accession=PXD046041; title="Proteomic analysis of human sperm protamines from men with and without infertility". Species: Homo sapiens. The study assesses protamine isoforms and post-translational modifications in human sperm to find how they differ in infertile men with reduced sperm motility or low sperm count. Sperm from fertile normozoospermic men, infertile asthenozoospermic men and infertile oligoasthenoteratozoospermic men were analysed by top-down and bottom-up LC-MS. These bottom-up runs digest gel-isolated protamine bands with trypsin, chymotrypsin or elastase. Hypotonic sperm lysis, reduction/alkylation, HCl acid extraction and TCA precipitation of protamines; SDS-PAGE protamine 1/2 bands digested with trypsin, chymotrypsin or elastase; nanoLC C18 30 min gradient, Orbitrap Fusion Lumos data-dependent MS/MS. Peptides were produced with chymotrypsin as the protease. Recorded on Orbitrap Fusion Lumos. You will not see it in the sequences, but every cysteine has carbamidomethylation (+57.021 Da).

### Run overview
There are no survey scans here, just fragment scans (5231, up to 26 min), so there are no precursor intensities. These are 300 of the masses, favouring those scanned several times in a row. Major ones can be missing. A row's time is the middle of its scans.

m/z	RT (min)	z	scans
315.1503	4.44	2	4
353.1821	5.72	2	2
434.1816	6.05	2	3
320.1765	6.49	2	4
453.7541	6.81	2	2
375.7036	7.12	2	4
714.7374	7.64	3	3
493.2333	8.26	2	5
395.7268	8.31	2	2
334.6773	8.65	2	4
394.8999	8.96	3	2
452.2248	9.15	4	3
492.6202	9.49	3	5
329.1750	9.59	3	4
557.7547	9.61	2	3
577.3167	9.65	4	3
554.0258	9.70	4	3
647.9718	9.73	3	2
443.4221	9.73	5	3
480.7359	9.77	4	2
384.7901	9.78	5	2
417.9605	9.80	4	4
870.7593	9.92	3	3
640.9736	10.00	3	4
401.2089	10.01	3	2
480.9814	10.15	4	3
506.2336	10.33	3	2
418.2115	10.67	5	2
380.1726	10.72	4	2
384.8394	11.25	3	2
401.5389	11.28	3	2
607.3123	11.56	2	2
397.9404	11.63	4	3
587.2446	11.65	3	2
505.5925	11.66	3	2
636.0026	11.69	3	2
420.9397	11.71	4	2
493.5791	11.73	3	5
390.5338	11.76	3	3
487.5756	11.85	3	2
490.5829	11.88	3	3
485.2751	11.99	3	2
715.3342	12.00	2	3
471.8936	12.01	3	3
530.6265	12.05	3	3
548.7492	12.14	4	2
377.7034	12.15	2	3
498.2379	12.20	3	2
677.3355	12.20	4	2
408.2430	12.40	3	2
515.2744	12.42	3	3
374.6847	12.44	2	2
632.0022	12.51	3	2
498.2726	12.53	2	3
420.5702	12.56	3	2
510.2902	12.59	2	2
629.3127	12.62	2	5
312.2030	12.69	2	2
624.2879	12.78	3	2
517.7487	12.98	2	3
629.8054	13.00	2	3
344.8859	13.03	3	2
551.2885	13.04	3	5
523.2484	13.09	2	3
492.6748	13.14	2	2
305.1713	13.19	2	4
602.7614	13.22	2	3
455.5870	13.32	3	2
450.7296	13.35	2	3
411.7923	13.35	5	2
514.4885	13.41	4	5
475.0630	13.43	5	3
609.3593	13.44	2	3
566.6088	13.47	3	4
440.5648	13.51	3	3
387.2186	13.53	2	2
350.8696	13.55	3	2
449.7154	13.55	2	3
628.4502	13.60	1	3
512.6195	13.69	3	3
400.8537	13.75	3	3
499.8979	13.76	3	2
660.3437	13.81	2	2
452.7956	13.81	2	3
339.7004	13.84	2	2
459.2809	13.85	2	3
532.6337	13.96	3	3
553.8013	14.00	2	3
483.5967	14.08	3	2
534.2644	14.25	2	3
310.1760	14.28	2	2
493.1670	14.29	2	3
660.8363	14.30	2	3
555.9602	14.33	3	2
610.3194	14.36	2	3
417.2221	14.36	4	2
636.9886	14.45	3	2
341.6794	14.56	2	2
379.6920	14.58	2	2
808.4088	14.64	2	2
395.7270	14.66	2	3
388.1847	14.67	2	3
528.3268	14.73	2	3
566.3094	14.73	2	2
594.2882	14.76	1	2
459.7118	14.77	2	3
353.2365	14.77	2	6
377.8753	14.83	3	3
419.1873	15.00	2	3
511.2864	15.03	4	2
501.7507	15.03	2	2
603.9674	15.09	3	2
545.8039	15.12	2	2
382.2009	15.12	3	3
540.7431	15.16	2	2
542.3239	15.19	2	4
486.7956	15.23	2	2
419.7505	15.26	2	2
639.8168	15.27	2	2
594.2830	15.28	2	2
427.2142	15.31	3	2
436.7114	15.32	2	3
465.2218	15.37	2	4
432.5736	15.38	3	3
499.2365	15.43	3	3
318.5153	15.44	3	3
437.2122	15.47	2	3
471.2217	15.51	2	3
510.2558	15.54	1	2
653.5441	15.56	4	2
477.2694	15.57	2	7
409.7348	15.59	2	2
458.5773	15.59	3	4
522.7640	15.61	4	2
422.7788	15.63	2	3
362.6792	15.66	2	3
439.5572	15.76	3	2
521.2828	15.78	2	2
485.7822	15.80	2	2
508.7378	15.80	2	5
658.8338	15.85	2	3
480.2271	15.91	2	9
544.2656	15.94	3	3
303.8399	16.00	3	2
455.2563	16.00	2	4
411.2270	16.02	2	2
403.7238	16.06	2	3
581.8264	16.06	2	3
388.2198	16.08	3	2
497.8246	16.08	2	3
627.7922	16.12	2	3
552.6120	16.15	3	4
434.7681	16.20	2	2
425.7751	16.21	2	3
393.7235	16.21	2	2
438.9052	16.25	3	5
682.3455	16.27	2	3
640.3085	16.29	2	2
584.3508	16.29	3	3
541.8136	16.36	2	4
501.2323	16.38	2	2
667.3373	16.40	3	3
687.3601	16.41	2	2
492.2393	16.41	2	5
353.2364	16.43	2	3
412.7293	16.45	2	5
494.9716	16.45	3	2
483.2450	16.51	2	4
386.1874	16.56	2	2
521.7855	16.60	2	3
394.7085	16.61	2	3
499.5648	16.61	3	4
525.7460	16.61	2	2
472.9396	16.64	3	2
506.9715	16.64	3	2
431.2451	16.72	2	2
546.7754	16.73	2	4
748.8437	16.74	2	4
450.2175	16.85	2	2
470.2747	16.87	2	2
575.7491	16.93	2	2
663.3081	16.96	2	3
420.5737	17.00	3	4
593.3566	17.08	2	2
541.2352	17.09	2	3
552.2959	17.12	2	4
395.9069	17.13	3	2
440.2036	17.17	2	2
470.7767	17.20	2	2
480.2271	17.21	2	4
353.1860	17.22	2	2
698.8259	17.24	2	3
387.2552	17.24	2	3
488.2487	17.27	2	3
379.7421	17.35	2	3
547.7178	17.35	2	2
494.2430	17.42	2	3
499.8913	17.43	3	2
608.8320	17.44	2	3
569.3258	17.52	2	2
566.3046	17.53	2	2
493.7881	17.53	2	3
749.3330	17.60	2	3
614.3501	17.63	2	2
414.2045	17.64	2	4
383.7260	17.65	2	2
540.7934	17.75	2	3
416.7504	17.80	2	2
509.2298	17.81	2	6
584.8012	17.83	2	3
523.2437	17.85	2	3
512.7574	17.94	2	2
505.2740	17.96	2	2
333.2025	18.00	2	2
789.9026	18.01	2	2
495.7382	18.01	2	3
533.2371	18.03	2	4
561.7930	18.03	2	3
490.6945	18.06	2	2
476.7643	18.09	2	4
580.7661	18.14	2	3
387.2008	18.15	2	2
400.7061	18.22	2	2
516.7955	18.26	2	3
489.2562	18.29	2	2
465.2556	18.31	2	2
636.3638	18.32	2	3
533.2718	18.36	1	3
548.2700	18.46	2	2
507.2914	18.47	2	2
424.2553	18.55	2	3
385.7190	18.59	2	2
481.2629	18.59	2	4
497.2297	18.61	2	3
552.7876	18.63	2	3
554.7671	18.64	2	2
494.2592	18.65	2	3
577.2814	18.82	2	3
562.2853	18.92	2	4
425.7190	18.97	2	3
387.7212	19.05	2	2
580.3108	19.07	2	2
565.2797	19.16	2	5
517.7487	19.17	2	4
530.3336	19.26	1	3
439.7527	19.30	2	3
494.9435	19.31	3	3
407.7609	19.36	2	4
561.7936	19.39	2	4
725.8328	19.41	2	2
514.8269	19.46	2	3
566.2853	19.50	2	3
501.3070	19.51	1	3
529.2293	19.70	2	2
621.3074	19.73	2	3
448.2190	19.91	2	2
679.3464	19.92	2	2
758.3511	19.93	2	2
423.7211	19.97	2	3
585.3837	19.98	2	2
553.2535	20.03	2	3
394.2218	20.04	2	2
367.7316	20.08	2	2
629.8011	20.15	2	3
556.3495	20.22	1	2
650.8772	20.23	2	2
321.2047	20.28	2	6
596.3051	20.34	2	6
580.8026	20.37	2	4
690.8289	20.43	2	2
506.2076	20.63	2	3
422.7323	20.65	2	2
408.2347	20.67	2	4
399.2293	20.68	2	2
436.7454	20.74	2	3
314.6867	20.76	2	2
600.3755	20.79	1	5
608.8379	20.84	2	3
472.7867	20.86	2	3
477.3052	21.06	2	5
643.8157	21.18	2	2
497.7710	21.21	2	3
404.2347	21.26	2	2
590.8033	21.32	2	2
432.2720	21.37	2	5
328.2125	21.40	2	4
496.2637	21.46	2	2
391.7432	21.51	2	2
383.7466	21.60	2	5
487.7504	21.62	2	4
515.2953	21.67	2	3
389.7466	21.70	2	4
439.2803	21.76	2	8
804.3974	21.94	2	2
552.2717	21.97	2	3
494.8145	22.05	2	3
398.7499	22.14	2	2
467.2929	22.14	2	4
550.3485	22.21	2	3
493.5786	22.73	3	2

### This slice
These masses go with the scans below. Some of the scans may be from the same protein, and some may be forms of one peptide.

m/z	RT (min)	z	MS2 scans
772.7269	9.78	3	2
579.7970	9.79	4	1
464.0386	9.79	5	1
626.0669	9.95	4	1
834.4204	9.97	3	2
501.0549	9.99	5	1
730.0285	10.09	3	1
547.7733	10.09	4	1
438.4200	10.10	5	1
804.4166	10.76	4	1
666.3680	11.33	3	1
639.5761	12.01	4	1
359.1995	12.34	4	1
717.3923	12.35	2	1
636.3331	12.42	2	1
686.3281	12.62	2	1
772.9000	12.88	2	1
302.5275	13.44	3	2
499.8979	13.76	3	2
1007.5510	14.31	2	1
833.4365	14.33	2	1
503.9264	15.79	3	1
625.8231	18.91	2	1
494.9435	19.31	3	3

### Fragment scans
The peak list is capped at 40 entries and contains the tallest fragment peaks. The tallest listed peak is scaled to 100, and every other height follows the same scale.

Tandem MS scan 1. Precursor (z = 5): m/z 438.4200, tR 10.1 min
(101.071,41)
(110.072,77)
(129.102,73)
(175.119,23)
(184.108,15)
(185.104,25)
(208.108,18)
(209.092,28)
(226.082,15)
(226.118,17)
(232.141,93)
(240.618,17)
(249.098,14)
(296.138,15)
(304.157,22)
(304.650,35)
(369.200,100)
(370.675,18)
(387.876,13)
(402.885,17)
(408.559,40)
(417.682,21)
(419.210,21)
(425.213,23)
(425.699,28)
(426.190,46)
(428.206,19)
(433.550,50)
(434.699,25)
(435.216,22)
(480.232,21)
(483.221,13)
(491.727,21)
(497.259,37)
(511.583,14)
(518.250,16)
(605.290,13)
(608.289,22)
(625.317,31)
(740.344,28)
What each peak is:
175.119	y1
232.141	y2
369.200	y3
185.104	y3++
497.259	y4
625.317	y5
740.344	y6
370.675	y6++
491.727	y8++
605.290	y10++
208.108	b5+++
402.885	b10+++
480.232	y4-NH3
240.618	y4-NH3++
608.289	y5-NH3
304.650	y5-NH3++
425.699	y7-H2O++
426.190	y7-NH3++
226.118	b2-NH3
101.071	immonium Q
110.072	immonium H
Putative peptide: NKNQHQTKNLNQDQQHGR
Chance of being right: 0.98
From: Semenogelin-1 (SEMG1, P04279)

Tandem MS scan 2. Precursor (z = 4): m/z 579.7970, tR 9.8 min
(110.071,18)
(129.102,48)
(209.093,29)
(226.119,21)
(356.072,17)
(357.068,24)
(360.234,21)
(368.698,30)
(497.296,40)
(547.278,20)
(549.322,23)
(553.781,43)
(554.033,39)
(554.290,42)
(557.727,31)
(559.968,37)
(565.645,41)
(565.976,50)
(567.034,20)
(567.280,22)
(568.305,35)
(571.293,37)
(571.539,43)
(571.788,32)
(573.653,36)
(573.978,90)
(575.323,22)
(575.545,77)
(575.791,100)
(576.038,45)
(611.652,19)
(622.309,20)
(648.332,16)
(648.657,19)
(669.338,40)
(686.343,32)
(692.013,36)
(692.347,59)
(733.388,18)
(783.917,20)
Relative to scan 1, this peptide measures about 128.10 Da heavier. Moved by the same mass, divided by the ion's charge: scan 1's y2 to 360.234 (y3 here), y3 to 497.296 (y4 here), y10++ to 669.338 (y11++ here).
What each peak is:
360.234	y3
497.296	y4
669.338	y11++
733.388	y12++
783.917	y13++
692.013	y17+++
622.309	b5
547.278	b9++
129.102	y1-H2O
368.698	y6-NH3++
226.119	b2-NH3
575.545	precursor-NH3++++
110.071	immonium H
575.791	precursor-NH3++++ M+1
576.038	precursor-NH3++++ M+2
692.347	y17+++ M+1
Putative peptide: NKNQHQTKNLNQDQQHGRK
Chance of being right: 0.90
From: Semenogelin-1 (SEMG1, P04279)

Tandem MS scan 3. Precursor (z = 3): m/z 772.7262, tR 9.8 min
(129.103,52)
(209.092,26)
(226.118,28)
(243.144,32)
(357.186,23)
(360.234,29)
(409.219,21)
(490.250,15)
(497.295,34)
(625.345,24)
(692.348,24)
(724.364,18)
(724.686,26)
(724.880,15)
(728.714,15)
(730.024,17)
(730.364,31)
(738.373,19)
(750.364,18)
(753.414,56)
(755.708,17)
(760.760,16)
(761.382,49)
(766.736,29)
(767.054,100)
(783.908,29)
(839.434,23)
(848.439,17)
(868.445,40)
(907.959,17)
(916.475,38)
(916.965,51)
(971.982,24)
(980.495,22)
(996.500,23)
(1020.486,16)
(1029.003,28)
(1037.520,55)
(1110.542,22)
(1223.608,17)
Same neutral mass as scan 2, in a different charge state and at about the same time. Shared peaks include that scan's y3, y4 and y13++.
What each peak is:
360.234	y3
497.295	y4
625.345	y5
753.414	y6
868.445	y7
996.500	y8
1110.542	y9
1223.608	y10
783.908	y13++
916.475	y15++
980.495	y16++
1037.520	y17++
243.144	b2
357.186	b3
750.364	b6
490.250	b8++
724.880	b12++
129.103	y1-H2O
839.434	y14-NH3++
907.959	y15-NH3++
971.982	y16-NH3++
1029.003	y17-NH3++
226.118	b2-NH3
766.736	precursor-H2O+++
767.054	precursor-NH3+++
Putative peptide: NKNQHQTKNLNQDQQHGRK
Chance of being right: 0.99
From: Semenogelin-1 (SEMG1, P04279)

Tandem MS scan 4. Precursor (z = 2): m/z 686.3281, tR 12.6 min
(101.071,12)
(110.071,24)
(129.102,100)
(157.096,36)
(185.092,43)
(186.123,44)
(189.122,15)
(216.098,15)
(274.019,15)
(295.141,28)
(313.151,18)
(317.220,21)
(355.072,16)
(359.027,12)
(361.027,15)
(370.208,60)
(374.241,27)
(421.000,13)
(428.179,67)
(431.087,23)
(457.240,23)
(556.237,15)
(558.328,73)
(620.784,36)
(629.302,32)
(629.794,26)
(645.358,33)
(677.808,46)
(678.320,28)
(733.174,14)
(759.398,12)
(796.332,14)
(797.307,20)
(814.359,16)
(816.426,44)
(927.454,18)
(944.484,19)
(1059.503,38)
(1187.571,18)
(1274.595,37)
What each peak is:
189.122	y2
317.220	y3
374.241	y4
558.328	y6
645.358	y7
759.398	y8
816.426	y9
944.484	y10
1059.503	y11
1187.571	y12
1274.595	y13
185.092	b2
313.151	b3
428.179	b4
556.237	b5
620.784	b13++
927.454	y10-NH3
295.141	b3-H2O
796.332	b8-H2O
797.307	b8-NH3
157.096	a2
677.808	precursor-NH3++
186.123	GK internal
216.098	SQ internal
370.208	PSGK internal
101.071	immonium Q
Putative peptide: PSQDQGNSPSGKGL
Chance of being right: 0.50
Alternatives: PSQDQGNSPSGKGI - 0.50
Leucine and isoleucine cannot be told apart here.
From: Semenogelin-1 (SEMG1, P04279) (or a close relative)

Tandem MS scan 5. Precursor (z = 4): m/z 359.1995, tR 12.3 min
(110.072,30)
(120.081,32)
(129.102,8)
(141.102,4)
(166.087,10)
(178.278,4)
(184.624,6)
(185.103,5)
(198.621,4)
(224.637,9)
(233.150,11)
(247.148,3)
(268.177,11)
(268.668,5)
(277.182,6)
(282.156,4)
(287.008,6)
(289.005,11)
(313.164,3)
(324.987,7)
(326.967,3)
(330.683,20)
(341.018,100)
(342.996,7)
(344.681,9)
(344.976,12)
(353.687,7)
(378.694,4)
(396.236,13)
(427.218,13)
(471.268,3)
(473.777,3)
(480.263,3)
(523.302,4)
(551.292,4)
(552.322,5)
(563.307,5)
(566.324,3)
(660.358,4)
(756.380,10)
What each peak is:
166.087	y1
756.380	y6
378.694	y6++
427.218	y7++
566.324	b10++
268.177	b2-NH3
396.236	b3-NH3
198.621	b3-NH3++
247.148	b4-NH3++
551.292	PPREA internal
110.072	immonium H
120.081	immonium F
Putative peptide: KRQPAPPREAHF
Chance of being right: 0.90
From: Large ribosomal subunit protein eL21 (RPL21, P46778)

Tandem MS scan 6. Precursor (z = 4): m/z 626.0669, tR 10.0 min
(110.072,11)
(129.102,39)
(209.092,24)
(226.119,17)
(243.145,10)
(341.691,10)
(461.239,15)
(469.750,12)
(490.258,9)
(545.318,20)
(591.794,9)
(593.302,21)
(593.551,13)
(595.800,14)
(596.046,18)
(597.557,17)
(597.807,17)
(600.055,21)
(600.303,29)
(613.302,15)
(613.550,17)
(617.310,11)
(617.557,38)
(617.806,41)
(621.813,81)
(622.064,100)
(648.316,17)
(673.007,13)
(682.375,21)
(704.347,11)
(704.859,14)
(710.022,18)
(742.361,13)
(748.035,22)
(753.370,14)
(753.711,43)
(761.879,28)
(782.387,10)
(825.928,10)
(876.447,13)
Compared with scan 2, this peptide measures about 185.08 Da heavier. Shifted by that mass, divided by the ion's charge: that scan's y3 to 545.318 (y5 here), y4 to 682.375 (y6 here), y11++ to 761.879 (y13++ here), y12++ to 825.928 (y14++ here), y13++ to 876.447 (y15++ here).
What each peak is:
545.318	y5
682.375	y6
341.691	y6++
469.750	y8++
648.316	y11++
704.859	y12++
761.879	y13++
825.928	y14++
876.447	y15++
673.007	y17+++
753.711	y19+++
597.557	y20++++
243.145	b2
490.258	b8++
782.387	b13++
461.239	y8-NH3++
753.370	y13-NH3++
226.119	b2-NH3
621.813	precursor-NH3++++
110.072	immonium H
597.807	y20++++ M+1
622.064	precursor-NH3++++ M+1
Putative peptide: NKNQHQTKNLNQDQQHGRKAN
Chance of being right: 0.99
From: Semenogelin-1 (SEMG1, P04279)

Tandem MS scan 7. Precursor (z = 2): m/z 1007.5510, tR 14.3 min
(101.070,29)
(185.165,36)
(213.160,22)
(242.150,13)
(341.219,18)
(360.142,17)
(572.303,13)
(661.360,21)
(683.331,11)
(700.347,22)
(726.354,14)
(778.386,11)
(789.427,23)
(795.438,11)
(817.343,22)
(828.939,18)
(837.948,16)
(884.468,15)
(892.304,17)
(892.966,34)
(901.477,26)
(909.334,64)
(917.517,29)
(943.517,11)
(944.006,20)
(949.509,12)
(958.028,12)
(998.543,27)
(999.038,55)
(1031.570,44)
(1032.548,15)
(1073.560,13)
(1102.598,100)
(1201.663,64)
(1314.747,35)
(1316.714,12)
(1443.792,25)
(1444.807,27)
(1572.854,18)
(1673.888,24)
What each peak is:
661.360	y5
789.427	y6
917.517	y7
1031.570	y8
1102.598	y9
1201.663	y10
1314.747	y11
1443.792	y12
1572.854	y13
1673.888	y14
901.477	y15++
958.028	y16++
213.160	b2
341.219	b3
700.347	b6
828.939	y14-NH3++
892.966	y15-NH3++
949.509	y16-NH3++
683.331	b6-NH3
795.438	b7-H2O
185.165	a2
998.543	precursor-H2O++
999.038	precursor-NH3++
242.150	LQ internal
360.142	TEE internal
101.070	immonium Q
1444.807	y12 M+1
Putative peptide: VLQTEELVANKQQRETK
Chance of being right: 0.99
From: Semenogelin-1 (SEMG1, P04279)

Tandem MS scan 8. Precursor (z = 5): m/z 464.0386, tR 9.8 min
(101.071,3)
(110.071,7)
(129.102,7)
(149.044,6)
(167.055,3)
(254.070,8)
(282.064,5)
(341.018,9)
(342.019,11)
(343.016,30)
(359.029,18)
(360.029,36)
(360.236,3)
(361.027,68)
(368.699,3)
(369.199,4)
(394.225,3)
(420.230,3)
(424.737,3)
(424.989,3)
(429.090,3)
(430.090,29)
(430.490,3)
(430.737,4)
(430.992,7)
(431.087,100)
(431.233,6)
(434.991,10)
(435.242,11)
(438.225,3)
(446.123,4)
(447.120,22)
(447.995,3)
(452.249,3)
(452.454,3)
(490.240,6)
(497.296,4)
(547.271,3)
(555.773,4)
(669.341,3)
The same neutral mass as scan 2, at another charge and at about the same time. The peaks in common include that scan's b9++, y3, y4 and y11++.
What each peak is:
360.236	y3
497.296	y4
555.773	y9++
669.341	y11++
547.271	b9++
129.102	y1-H2O
368.699	y6-NH3++
490.240	y8-NH3++
101.071	immonium Q
110.071	immonium H
Putative peptide: NKNQHQTKNLNQDQQHGRK
Chance of being right: 0.90
From: Semenogelin-1 (SEMG1, P04279)

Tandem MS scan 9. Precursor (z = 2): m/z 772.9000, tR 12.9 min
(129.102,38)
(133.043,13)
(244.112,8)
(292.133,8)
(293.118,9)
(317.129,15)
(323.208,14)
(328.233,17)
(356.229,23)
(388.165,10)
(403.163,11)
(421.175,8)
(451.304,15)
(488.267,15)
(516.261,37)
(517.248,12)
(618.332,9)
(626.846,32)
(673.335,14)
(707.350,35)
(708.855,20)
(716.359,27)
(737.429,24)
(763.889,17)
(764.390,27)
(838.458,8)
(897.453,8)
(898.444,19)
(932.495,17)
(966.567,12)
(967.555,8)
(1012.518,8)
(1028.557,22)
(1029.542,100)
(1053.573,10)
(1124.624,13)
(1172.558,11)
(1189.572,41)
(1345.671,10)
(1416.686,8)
What each peak is:
292.133	y2
421.175	y3
932.495	y8
1029.542	y9
1189.572	y10
1345.671	y12
673.335	y12++
1416.686	y13
708.855	y13++
356.229	b4
516.261	b5
838.458	b8
966.567	b9
1124.624	b11
403.163	y3-H2O
1012.518	y9-NH3
1172.558	y10-NH3
618.332	b12-H2O++
328.233	a4
488.267	a5
763.889	precursor-H2O++
764.390	precursor-NH3++
317.129	GVC internal
323.208	PPK internal
388.165	AGVC internal
451.304	PPKK internal
133.043	immonium C(cam)
Putative peptide: KAGVCPPKKSAQ[Deamidated]CL
Chance of being right: 0.60
Alternatives: something else - 0.40
From: Antileukoproteinase (SLPI, P03973), if the peptide is right

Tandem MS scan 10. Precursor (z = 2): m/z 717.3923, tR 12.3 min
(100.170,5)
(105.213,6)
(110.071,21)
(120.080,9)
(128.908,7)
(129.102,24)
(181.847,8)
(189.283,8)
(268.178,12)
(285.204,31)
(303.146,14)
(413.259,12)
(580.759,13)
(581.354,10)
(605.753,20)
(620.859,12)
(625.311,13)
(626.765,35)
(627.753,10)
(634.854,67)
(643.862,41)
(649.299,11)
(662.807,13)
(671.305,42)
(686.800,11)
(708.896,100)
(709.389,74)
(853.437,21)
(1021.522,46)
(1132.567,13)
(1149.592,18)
What each peak is:
303.146	y2
853.437	y7
1021.522	y9
1149.592	y10
285.204	b2
413.259	b3
581.354	b5
634.854	b11++
1132.567	y10-NH3
268.178	b2-NH3
110.071	immonium H
120.080	immonium F
Putative peptide: KRQPAPPREAHF
Chance of being right: 0.90
From: Large ribosomal subunit protein eL21 (RPL21, P46778)

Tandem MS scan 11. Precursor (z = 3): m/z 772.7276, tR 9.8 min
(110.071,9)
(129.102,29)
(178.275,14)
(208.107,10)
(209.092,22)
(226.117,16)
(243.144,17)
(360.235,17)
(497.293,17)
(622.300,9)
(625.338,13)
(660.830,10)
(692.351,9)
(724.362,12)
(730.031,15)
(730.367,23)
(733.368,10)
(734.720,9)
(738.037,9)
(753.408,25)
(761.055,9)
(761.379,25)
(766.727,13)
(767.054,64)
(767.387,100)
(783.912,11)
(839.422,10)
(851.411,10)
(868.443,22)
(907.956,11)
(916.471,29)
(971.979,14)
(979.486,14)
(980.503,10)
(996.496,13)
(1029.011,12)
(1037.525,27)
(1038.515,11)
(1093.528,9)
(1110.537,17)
The same neutral mass as scan 2, at another charge and at about the same time. Recurring here: scan 2's b5, y3, y4 and y13++.
What each peak is:
360.235	y3
497.293	y4
753.408	y6
868.443	y7
996.496	y8
1110.537	y9
783.912	y13++
916.471	y15++
980.503	y16++
1037.525	y17++
243.144	b2
622.300	b5
851.411	b7
1093.528	b9
660.830	b11++
129.102	y1-H2O
979.486	y8-NH3
839.422	y14-NH3++
907.956	y15-NH3++
971.979	y16-NH3++
1029.011	y17-NH3++
226.117	b2-NH3
766.727	precursor-H2O+++
767.054	precursor-NH3+++
110.071	immonium H
767.387	precursor-NH3+++ M+1
Putative peptide: NKNQHQTKNLNQDQQHGRK
Chance of being right: 0.99
From: Semenogelin-1 (SEMG1, P04279)

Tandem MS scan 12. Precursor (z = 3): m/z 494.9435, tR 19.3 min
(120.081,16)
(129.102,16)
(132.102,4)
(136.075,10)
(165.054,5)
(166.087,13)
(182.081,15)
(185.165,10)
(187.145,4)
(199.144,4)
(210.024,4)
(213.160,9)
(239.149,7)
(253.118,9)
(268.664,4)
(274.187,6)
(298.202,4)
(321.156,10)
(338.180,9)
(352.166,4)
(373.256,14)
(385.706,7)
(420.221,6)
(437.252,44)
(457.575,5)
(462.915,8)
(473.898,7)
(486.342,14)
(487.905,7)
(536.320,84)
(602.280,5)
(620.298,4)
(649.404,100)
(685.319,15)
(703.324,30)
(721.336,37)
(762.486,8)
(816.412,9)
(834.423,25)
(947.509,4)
What each peak is:
182.081	y1
338.180	y2
437.252	y3
536.320	y4
268.664	y4++
649.404	y5
762.486	y6
721.336	b7
834.423	b8
947.509	b9
321.156	y2-NH3
420.221	y3-NH3
602.280	b6-H2O
703.324	b7-H2O
352.166	b7-H2O++
816.412	b8-H2O
185.165	LV-CO internal
199.144	VV internal
213.160	LV internal
136.075	immonium Y
Putative peptide: KTSESSTILVVRY
Chance of being right: 0.99
From: Sperm protein associated with the nucleus on the X chromosome B1 (SPANXB1, Q9NS25) (or a close relative)

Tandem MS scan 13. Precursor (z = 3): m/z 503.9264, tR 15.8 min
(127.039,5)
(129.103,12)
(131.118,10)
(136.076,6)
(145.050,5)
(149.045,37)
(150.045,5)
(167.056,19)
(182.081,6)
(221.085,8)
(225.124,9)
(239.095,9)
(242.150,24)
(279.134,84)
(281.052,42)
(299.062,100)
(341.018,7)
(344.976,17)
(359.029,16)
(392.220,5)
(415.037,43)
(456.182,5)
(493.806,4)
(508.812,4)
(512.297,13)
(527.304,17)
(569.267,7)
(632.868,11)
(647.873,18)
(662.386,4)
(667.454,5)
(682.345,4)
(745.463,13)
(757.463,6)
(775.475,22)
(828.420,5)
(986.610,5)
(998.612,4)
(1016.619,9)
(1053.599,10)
What each peak is:
456.182	y4
569.267	y5
682.345	y6
828.420	b7
Putative peptide: KRTSPEELLNDHA
Chance of being right: 0.90
From: Sperm protein associated with the nucleus on the X chromosome B1 (SPANXB1, Q9NS25) (or a close relative)

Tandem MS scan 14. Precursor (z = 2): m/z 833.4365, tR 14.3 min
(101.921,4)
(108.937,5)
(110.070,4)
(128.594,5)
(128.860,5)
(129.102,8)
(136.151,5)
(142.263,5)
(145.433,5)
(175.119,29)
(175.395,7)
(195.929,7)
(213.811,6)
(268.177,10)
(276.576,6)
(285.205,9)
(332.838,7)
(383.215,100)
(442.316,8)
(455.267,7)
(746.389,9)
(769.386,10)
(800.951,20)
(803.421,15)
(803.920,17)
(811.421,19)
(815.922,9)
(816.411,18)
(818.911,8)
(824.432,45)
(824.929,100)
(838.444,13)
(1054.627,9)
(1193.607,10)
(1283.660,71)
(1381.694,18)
What each peak is:
175.119	y1
383.215	y3
838.444	y7
1193.607	y10
1381.694	y12
769.386	y13++
285.205	b2
1283.660	b11
746.389	b13++
268.177	b2-NH3
455.267	b4-H2O
824.432	precursor-H2O++
824.929	precursor-NH3++
110.070	immonium H
Putative peptide: KRTSPEELLNDHAR
Chance of being right: 0.90
From: Sperm protein associated with the nucleus on the X chromosome B1 (SPANXB1, Q9NS25) (or a close relative)

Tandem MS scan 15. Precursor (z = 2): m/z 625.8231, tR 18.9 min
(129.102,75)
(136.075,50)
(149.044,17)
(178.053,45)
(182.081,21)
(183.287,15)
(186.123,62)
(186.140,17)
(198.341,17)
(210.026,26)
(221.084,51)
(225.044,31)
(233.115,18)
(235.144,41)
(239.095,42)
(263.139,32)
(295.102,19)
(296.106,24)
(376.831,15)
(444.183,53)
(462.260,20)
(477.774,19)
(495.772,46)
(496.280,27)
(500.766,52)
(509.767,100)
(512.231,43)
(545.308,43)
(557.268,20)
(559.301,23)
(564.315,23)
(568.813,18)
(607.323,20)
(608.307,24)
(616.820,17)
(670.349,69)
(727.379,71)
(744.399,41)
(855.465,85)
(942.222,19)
What each peak is:
233.115	y2
444.183	b4
557.268	b5
670.349	b6
727.379	b7
855.465	b8
509.767	b9++
559.301	b10++
500.766	b9-H2O++
616.820	precursor-H2O++
136.075	immonium Y
Putative peptide: RDGDILGKYVD
Chance of being right: 0.99
From: 10 kDa heat shock protein, mitochondrial (HSPE1, P61604)

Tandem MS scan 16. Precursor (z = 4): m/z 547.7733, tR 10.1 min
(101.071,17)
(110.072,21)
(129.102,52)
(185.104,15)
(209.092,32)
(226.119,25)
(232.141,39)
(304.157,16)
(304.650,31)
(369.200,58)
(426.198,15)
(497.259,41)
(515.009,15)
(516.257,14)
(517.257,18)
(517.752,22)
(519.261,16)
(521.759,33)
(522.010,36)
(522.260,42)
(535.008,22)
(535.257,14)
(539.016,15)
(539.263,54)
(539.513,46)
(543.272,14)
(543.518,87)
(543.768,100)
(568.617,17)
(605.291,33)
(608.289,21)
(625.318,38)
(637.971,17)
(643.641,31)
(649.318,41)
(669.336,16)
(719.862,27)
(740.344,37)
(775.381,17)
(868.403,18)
The same neutral mass as scan 1, in a different charge state and at about the same time. Shared peaks include scan 1's y2, y3, y3++, y4, y5, y6 and y10++.
What each peak is:
232.141	y2
369.200	y3
185.104	y3++
497.259	y4
625.318	y5
740.344	y6
868.403	y7
605.291	y10++
669.336	y11++
719.862	y12++
568.617	y14+++
649.318	y16+++
519.261	y17++++
608.289	y5-NH3
304.650	y5-NH3++
539.263	y9-H2O++
775.381	y13-NH3++
226.119	b2-NH3
543.272	precursor-H2O++++
543.518	precursor-NH3++++
101.071	immonium Q
110.072	immonium H
543.768	precursor-NH3++++ M+1
Putative peptide: NKNQHQTKNLNQDQQHGR
Chance of being right: 0.98
From: Semenogelin-1 (SEMG1, P04279)

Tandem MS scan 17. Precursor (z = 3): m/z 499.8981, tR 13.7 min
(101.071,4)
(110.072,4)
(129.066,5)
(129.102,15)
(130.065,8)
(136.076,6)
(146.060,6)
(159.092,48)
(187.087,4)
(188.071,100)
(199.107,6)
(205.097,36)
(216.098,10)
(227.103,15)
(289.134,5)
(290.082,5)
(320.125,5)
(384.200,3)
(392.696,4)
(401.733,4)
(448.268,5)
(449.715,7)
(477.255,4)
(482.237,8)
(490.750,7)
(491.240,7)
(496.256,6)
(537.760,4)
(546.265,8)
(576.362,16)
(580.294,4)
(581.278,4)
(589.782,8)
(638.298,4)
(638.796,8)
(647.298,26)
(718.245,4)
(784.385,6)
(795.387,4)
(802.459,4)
What each peak is:
205.097	y1
320.125	y2
448.268	b3
576.362	b4
802.459	b6
401.733	b6++
546.265	b8++
589.782	b9++
647.298	b10++
187.087	y1-H2O
537.760	b8-NH3++
581.278	b9-NH3++
638.298	b10-H2O++
199.107	PE-CO internal
227.103	PE internal
290.082	EC internal
136.076	immonium Y
159.092	immonium W
Putative peptide: RYKKPECQ[Deamidated]SDW
Chance of being right: 0.98
From: Antileukoproteinase (SLPI, P03973)

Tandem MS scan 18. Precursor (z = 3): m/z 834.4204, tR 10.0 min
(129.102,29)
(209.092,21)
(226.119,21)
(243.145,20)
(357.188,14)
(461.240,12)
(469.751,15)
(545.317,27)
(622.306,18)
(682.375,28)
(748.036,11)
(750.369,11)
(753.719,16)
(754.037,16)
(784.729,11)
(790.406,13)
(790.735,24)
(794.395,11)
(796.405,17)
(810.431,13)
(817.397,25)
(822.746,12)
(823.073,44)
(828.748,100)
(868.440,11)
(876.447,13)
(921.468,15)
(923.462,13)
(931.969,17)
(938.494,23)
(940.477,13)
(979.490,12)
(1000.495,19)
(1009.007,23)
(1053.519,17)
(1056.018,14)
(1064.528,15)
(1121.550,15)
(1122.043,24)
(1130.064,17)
The same neutral mass as scan 6, at another charge and at about the same time. Shared peaks include that scan's b2, y5, y6, y8++ and y15++.
What each peak is:
545.317	y5
682.375	y6
810.431	y7
938.494	y8
469.751	y8++
1053.519	y9
876.447	y15++
940.477	y16++
1009.007	y17++
1130.064	y19++
796.405	y20+++
243.145	b2
357.188	b3
622.306	b5
750.369	b6
921.468	y8-NH3
461.240	y8-NH3++
931.969	y16-NH3++
1000.495	y17-NH3++
1064.528	y18-NH3++
1121.550	y19-NH3++
226.119	b2-NH3
828.748	precursor-NH3+++
1122.043	y19-NH3++ M+1
Putative peptide: NKNQHQTKNLNQDQQHGRKAN
Chance of being right: 0.99
From: Semenogelin-1 (SEMG1, P04279)

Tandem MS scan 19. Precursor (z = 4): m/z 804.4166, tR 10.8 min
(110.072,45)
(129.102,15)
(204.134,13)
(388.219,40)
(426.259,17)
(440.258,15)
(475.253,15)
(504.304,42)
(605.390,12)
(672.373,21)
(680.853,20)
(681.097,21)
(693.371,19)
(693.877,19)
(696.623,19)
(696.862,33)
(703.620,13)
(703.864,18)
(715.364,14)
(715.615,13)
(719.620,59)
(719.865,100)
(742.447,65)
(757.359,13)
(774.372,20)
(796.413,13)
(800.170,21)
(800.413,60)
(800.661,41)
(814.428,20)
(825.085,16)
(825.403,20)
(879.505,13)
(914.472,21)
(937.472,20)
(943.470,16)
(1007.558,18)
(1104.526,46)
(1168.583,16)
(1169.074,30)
What each peak is:
204.134	y2
388.219	y4
475.253	y5
774.372	y8
1104.526	y22++
1168.583	y23++
825.085	y24+++
605.390	b5
742.447	b6
879.505	b7
440.258	b7++
504.304	b8++
1007.558	b18++
814.428	b22+++
129.102	y1-H2O
757.359	y8-NH3
800.170	precursor-NH3++++
110.072	immonium H
Putative peptide: HRVVIHHKGGKAHRGTQNPSQDQGNSPSGK
Chance of being right: 0.90
From: Semenogelin-1 (SEMG1, P04279)

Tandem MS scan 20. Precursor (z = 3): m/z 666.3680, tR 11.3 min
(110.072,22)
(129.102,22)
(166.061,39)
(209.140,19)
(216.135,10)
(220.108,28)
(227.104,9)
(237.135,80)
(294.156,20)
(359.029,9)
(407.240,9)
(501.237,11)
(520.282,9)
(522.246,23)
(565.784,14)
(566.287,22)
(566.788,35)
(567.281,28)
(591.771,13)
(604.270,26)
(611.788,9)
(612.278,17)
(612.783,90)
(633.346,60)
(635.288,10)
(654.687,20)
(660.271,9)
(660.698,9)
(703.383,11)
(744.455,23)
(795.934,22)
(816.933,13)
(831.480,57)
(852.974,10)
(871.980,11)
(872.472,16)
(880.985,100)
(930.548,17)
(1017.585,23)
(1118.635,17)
What each peak is:
744.455	y7
831.480	y8
930.548	y9
1017.585	y10
1118.635	y11
795.934	y15++
880.985	y17++
633.346	y18+++
237.135	b2
294.156	b3
407.240	b4
129.102	y1-H2O
871.980	y17-H2O++
872.472	y17-NH3++
209.140	a2
660.698	precursor-NH3+++
216.135	SK internal
110.072	immonium H
Putative peptide: VHGLSKEQTSVSGAQKGRK
Chance of being right: 0.90
From: Semenogelin-1 (SEMG1, P04279)

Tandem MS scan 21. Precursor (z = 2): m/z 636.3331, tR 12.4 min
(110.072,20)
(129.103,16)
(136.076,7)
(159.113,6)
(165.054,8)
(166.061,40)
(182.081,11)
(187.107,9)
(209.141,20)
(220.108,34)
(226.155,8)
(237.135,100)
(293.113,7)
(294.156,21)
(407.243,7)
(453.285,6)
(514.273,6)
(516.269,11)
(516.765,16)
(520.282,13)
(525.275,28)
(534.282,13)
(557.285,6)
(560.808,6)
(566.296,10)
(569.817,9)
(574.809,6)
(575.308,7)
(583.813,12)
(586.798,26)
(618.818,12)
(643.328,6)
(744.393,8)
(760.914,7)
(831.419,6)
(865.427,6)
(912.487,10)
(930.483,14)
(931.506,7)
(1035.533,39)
Relative to scan 20, the neutral mass is about 725.43 Da lighter. Recurring here: that scan's b2, b3 and b4.
What each peak is:
865.427	y8
1035.533	y10
586.798	y11++
237.135	b2
294.156	b3
407.243	b4
534.282	b10++
583.813	b11++
187.107	y2-H2O
525.275	b10-H2O++
574.809	b11-H2O++
209.141	a2
110.072	immonium H
575.308	b11-H2O++ M+1
Putative peptide: VHGLSKEQTSVS
Chance of being right: 0.99
From: Semenogelin-1 (SEMG1, P04279)

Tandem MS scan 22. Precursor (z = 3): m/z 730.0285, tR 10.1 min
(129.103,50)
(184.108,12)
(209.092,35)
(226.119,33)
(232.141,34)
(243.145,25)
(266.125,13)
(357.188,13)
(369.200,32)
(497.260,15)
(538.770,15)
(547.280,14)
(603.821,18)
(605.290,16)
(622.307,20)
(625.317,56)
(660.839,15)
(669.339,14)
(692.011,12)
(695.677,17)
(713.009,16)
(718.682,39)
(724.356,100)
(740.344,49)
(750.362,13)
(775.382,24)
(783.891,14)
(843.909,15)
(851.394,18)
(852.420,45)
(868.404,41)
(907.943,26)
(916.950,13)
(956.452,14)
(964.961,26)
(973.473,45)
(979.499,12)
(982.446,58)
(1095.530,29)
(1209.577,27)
Same neutral mass as scan 1, in a different charge state and at about the same time. Recurring here: that scan's y2, y3, y4, y5, y6 and y10++.
What each peak is:
232.141	y2
369.200	y3
497.260	y4
625.317	y5
740.344	y6
868.404	y7
982.446	y8
1095.530	y9
1209.577	y10
605.290	y10++
669.339	y11++
783.891	y13++
852.420	y14++
973.473	y16++
692.011	y17+++
243.145	b2
357.188	b3
622.307	b5
750.362	b6
979.499	b8
547.280	b9++
603.821	b10++
660.839	b11++
775.382	y13-NH3++
843.909	y14-NH3++
907.943	y15-NH3++
964.961	y16-NH3++
226.119	b2-NH3
538.770	b9-NH3++
724.356	precursor-NH3+++
266.125	QH internal
Putative peptide: NKNQHQTKNLNQDQQHGR
Chance of being right: 0.99
From: Semenogelin-1 (SEMG1, P04279)

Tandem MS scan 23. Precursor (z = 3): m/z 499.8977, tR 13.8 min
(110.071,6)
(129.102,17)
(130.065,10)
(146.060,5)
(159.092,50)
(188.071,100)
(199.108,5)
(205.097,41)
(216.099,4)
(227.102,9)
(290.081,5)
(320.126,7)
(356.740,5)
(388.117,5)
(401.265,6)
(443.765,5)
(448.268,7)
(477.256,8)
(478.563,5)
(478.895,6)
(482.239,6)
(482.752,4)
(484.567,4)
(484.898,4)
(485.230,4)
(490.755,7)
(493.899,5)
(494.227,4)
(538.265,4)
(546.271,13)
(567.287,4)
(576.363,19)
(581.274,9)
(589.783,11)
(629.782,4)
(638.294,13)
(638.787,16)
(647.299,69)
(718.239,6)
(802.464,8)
The same precursor as scan 17 and at about the same time. Shared peaks include scan 17's b3, b4, b6, b8++, b9++, b10++, y1 and y2.
What each peak is:
205.097	y1
320.126	y2
448.268	b3
576.363	b4
802.464	b6
546.271	b8++
589.783	b9++
647.299	b10++
581.274	b9-NH3++
638.294	b10-H2O++
638.787	b10-NH3++
493.899	precursor-H2O+++
494.227	precursor-NH3+++
199.108	PE-CO internal
227.102	PE internal
290.081	EC internal
718.239	PECQ[Deamidated]SD internal
159.092	immonium W
Putative peptide: RYKKPECQ[Deamidated]SDW
Chance of being right: 0.95
From: Antileukoproteinase (SLPI, P03973)

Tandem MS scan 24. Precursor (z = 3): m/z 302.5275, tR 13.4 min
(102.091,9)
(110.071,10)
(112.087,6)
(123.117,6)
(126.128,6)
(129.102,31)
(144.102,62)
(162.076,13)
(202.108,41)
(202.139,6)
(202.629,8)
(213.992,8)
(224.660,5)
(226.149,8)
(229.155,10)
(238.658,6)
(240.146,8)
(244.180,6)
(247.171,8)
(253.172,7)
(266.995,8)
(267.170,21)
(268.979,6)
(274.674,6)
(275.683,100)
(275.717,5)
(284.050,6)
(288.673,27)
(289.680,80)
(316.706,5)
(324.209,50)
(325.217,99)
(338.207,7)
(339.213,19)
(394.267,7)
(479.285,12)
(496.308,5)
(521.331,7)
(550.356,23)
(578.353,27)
What each peak is:
229.155	y2
479.285	b4
240.146	b4++
578.353	b5
289.680	b5++
339.213	b6++
202.629	b3-H2O++
394.267	a3
550.356	a5
110.071	immonium H
112.087	immonium R-NH3
Putative peptide: RKHGVVPL
Chance of being right: 0.90
From: Large ribosomal subunit protein eL21 (RPL21, P46778)

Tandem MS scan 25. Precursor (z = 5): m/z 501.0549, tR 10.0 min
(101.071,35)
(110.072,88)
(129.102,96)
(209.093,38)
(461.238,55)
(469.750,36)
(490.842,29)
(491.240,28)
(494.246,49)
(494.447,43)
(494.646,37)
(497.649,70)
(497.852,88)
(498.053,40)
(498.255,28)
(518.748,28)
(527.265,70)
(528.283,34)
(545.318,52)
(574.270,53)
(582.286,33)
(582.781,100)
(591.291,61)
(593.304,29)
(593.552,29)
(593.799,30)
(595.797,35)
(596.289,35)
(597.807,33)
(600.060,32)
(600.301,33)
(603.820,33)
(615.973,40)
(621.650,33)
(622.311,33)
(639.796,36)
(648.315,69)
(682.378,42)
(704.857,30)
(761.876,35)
The same neutral mass as scan 6, at another charge and at about the same time. Recurring here: scan 6's y5, y6, y8++, y11++, y12++ and y13++.
What each peak is:
545.318	y5
682.378	y6
469.750	y8++
527.265	y9++
591.291	y10++
648.315	y11++
704.857	y12++
761.876	y13++
622.311	b5
603.820	b10++
528.283	y5-NH3
461.238	y8-NH3++
518.748	y9-NH3++
582.286	y10-H2O++
582.781	y10-NH3++
639.796	y11-NH3++
497.649	precursor-NH3^5
101.071	immonium Q
110.072	immonium H
497.852	precursor-NH3^5 M+1
498.053	precursor-NH3^5 M+2
498.255	precursor-NH3^5 M+3
Putative peptide: NKNQHQTKNLNQDQQHGRKAN
Chance of being right: 0.90
From: Semenogelin-1 (SEMG1, P04279)

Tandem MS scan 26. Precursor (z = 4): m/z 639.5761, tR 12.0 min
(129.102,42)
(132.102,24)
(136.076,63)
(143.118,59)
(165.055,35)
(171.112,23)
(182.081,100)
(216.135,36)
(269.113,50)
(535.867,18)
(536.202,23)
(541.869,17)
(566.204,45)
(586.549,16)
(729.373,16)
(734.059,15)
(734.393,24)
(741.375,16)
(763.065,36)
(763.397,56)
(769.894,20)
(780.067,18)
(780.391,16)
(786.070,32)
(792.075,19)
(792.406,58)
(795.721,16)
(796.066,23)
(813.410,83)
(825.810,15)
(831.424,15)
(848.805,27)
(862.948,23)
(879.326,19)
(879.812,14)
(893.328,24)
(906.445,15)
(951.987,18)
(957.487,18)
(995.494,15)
What each peak is:
182.081	y1
269.113	y2
741.375	y14++
769.894	y15++
813.410	y16++
862.948	y17++
906.445	y18++
795.721	y23+++
171.112	b2
831.424	b8
734.059	b22+++
763.065	b23+++
792.075	b24+++
143.118	a2
216.135	SK internal
136.076	immonium Y
734.393	b22+++ M+1
763.397	b23+++ M+1
Putative peptide: GLSKEQTSVSGAQKGRKQGGSQSSY
Chance of being right: 0.90
From: Semenogelin-1 (SEMG1, P04279)

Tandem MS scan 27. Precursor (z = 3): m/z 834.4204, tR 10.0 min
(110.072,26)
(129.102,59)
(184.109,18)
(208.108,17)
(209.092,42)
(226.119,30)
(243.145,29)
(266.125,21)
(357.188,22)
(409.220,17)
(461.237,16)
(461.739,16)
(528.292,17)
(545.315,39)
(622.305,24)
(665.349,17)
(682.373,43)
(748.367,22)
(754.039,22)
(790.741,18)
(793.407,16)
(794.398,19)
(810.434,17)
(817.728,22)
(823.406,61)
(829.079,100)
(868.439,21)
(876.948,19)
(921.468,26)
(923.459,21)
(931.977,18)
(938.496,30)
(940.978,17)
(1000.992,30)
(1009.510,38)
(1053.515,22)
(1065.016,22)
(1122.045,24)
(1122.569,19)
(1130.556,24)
The same precursor as scan 18 and at about the same time. Recurring here: that scan's b2, b3, b5, y5, y6, y7, y8 and y9.
What each peak is:
545.315	y5
682.373	y6
810.434	y7
938.496	y8
1053.515	y9
243.145	b2
357.188	b3
622.305	b5
528.292	y5-NH3
665.349	y6-NH3
793.407	y7-NH3
921.468	y8-NH3
461.237	y8-NH3++
226.119	b2-NH3
110.072	immonium H
461.739	y8-NH3++ M+1
Putative peptide: NKNQHQTKNLNQDQQHGRKAN
Chance of being right: 0.90
From: Semenogelin-1 (SEMG1, P04279)

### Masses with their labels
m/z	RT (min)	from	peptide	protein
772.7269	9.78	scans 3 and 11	NKNQHQTKNLNQDQQHGRK	SEMG1
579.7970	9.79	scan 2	NKNQHQTKNLNQDQQHGRK	SEMG1
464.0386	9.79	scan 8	NKNQHQTKNLNQDQQHGRK	SEMG1
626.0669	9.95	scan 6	NKNQHQTKNLNQDQQHGRKAN	SEMG1
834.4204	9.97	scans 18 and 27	NKNQHQTKNLNQDQQHGRKAN	SEMG1
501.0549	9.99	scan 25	NKNQHQTKNLNQDQQHGRKAN	SEMG1
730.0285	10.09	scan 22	NKNQHQTKNLNQDQQHGR	SEMG1
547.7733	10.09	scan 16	NKNQHQTKNLNQDQQHGR	SEMG1
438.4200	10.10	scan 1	NKNQHQTKNLNQDQQHGR	SEMG1
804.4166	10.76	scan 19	HRVVIHHKGGKAHRGTQNPSQDQGNSPSGK	SEMG1
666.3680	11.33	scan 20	VHGLSKEQTSVSGAQKGRK	SEMG1
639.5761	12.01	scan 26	GLSKEQTSVSGAQKGRKQGGSQSSY	SEMG1
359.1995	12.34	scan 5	KRQPAPPREAHF	RPL21
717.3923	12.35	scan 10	KRQPAPPREAHF	RPL21
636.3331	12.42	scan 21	VHGLSKEQTSVS	SEMG1
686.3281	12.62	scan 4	PSQDQGNSPSGKGL (I or L uncertain)	SEMG1 (or a close relative)
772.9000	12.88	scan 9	KAGVCPPKKSAQ[Deamidated]CL (uncertain)	SLPI, if the peptide is right
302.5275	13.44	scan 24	RKHGVVPL	RPL21
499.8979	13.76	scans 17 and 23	RYKKPECQ[Deamidated]SDW	SLPI
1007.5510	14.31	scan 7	VLQTEELVANKQQRETK	SEMG1
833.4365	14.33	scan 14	KRTSPEELLNDHAR	SPANXB1 (or a close relative)
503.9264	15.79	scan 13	KRTSPEELLNDHA	SPANXB1 (or a close relative)
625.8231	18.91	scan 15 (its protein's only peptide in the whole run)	RDGDILGKYVD	HSPE1 (rests on one peptide)
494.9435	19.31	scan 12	KTSESSTILVVRY	SPANXB1 (or a close relative)

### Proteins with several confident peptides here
- Scans 1, 2, 3, 4, 6, 7, 8, 11, 16, 18, 19, 20, 21, 22, 25, 26 and 27: 9 peptides of Semenogelin-1 (SEMG1, P04279). These scans cover residues 124-155, 168-211 and 264-284 of its 462 residues. 1 of the peptides could also come from a close relative.
- Scans 5, 10 and 24: 2 peptides of Large ribosomal subunit protein eL21 (RPL21, P46778). These scans cover residues 20-27 and 129-140 of its 160 residues.
- Scans 12, 13 and 14: 3 peptides of Sperm protein associated with the nucleus on the X chromosome B1 (SPANXB1, Q9NS25). These scans cover residues 49-61 and 66-79 of its 103 residues. Each could also come from a close relative.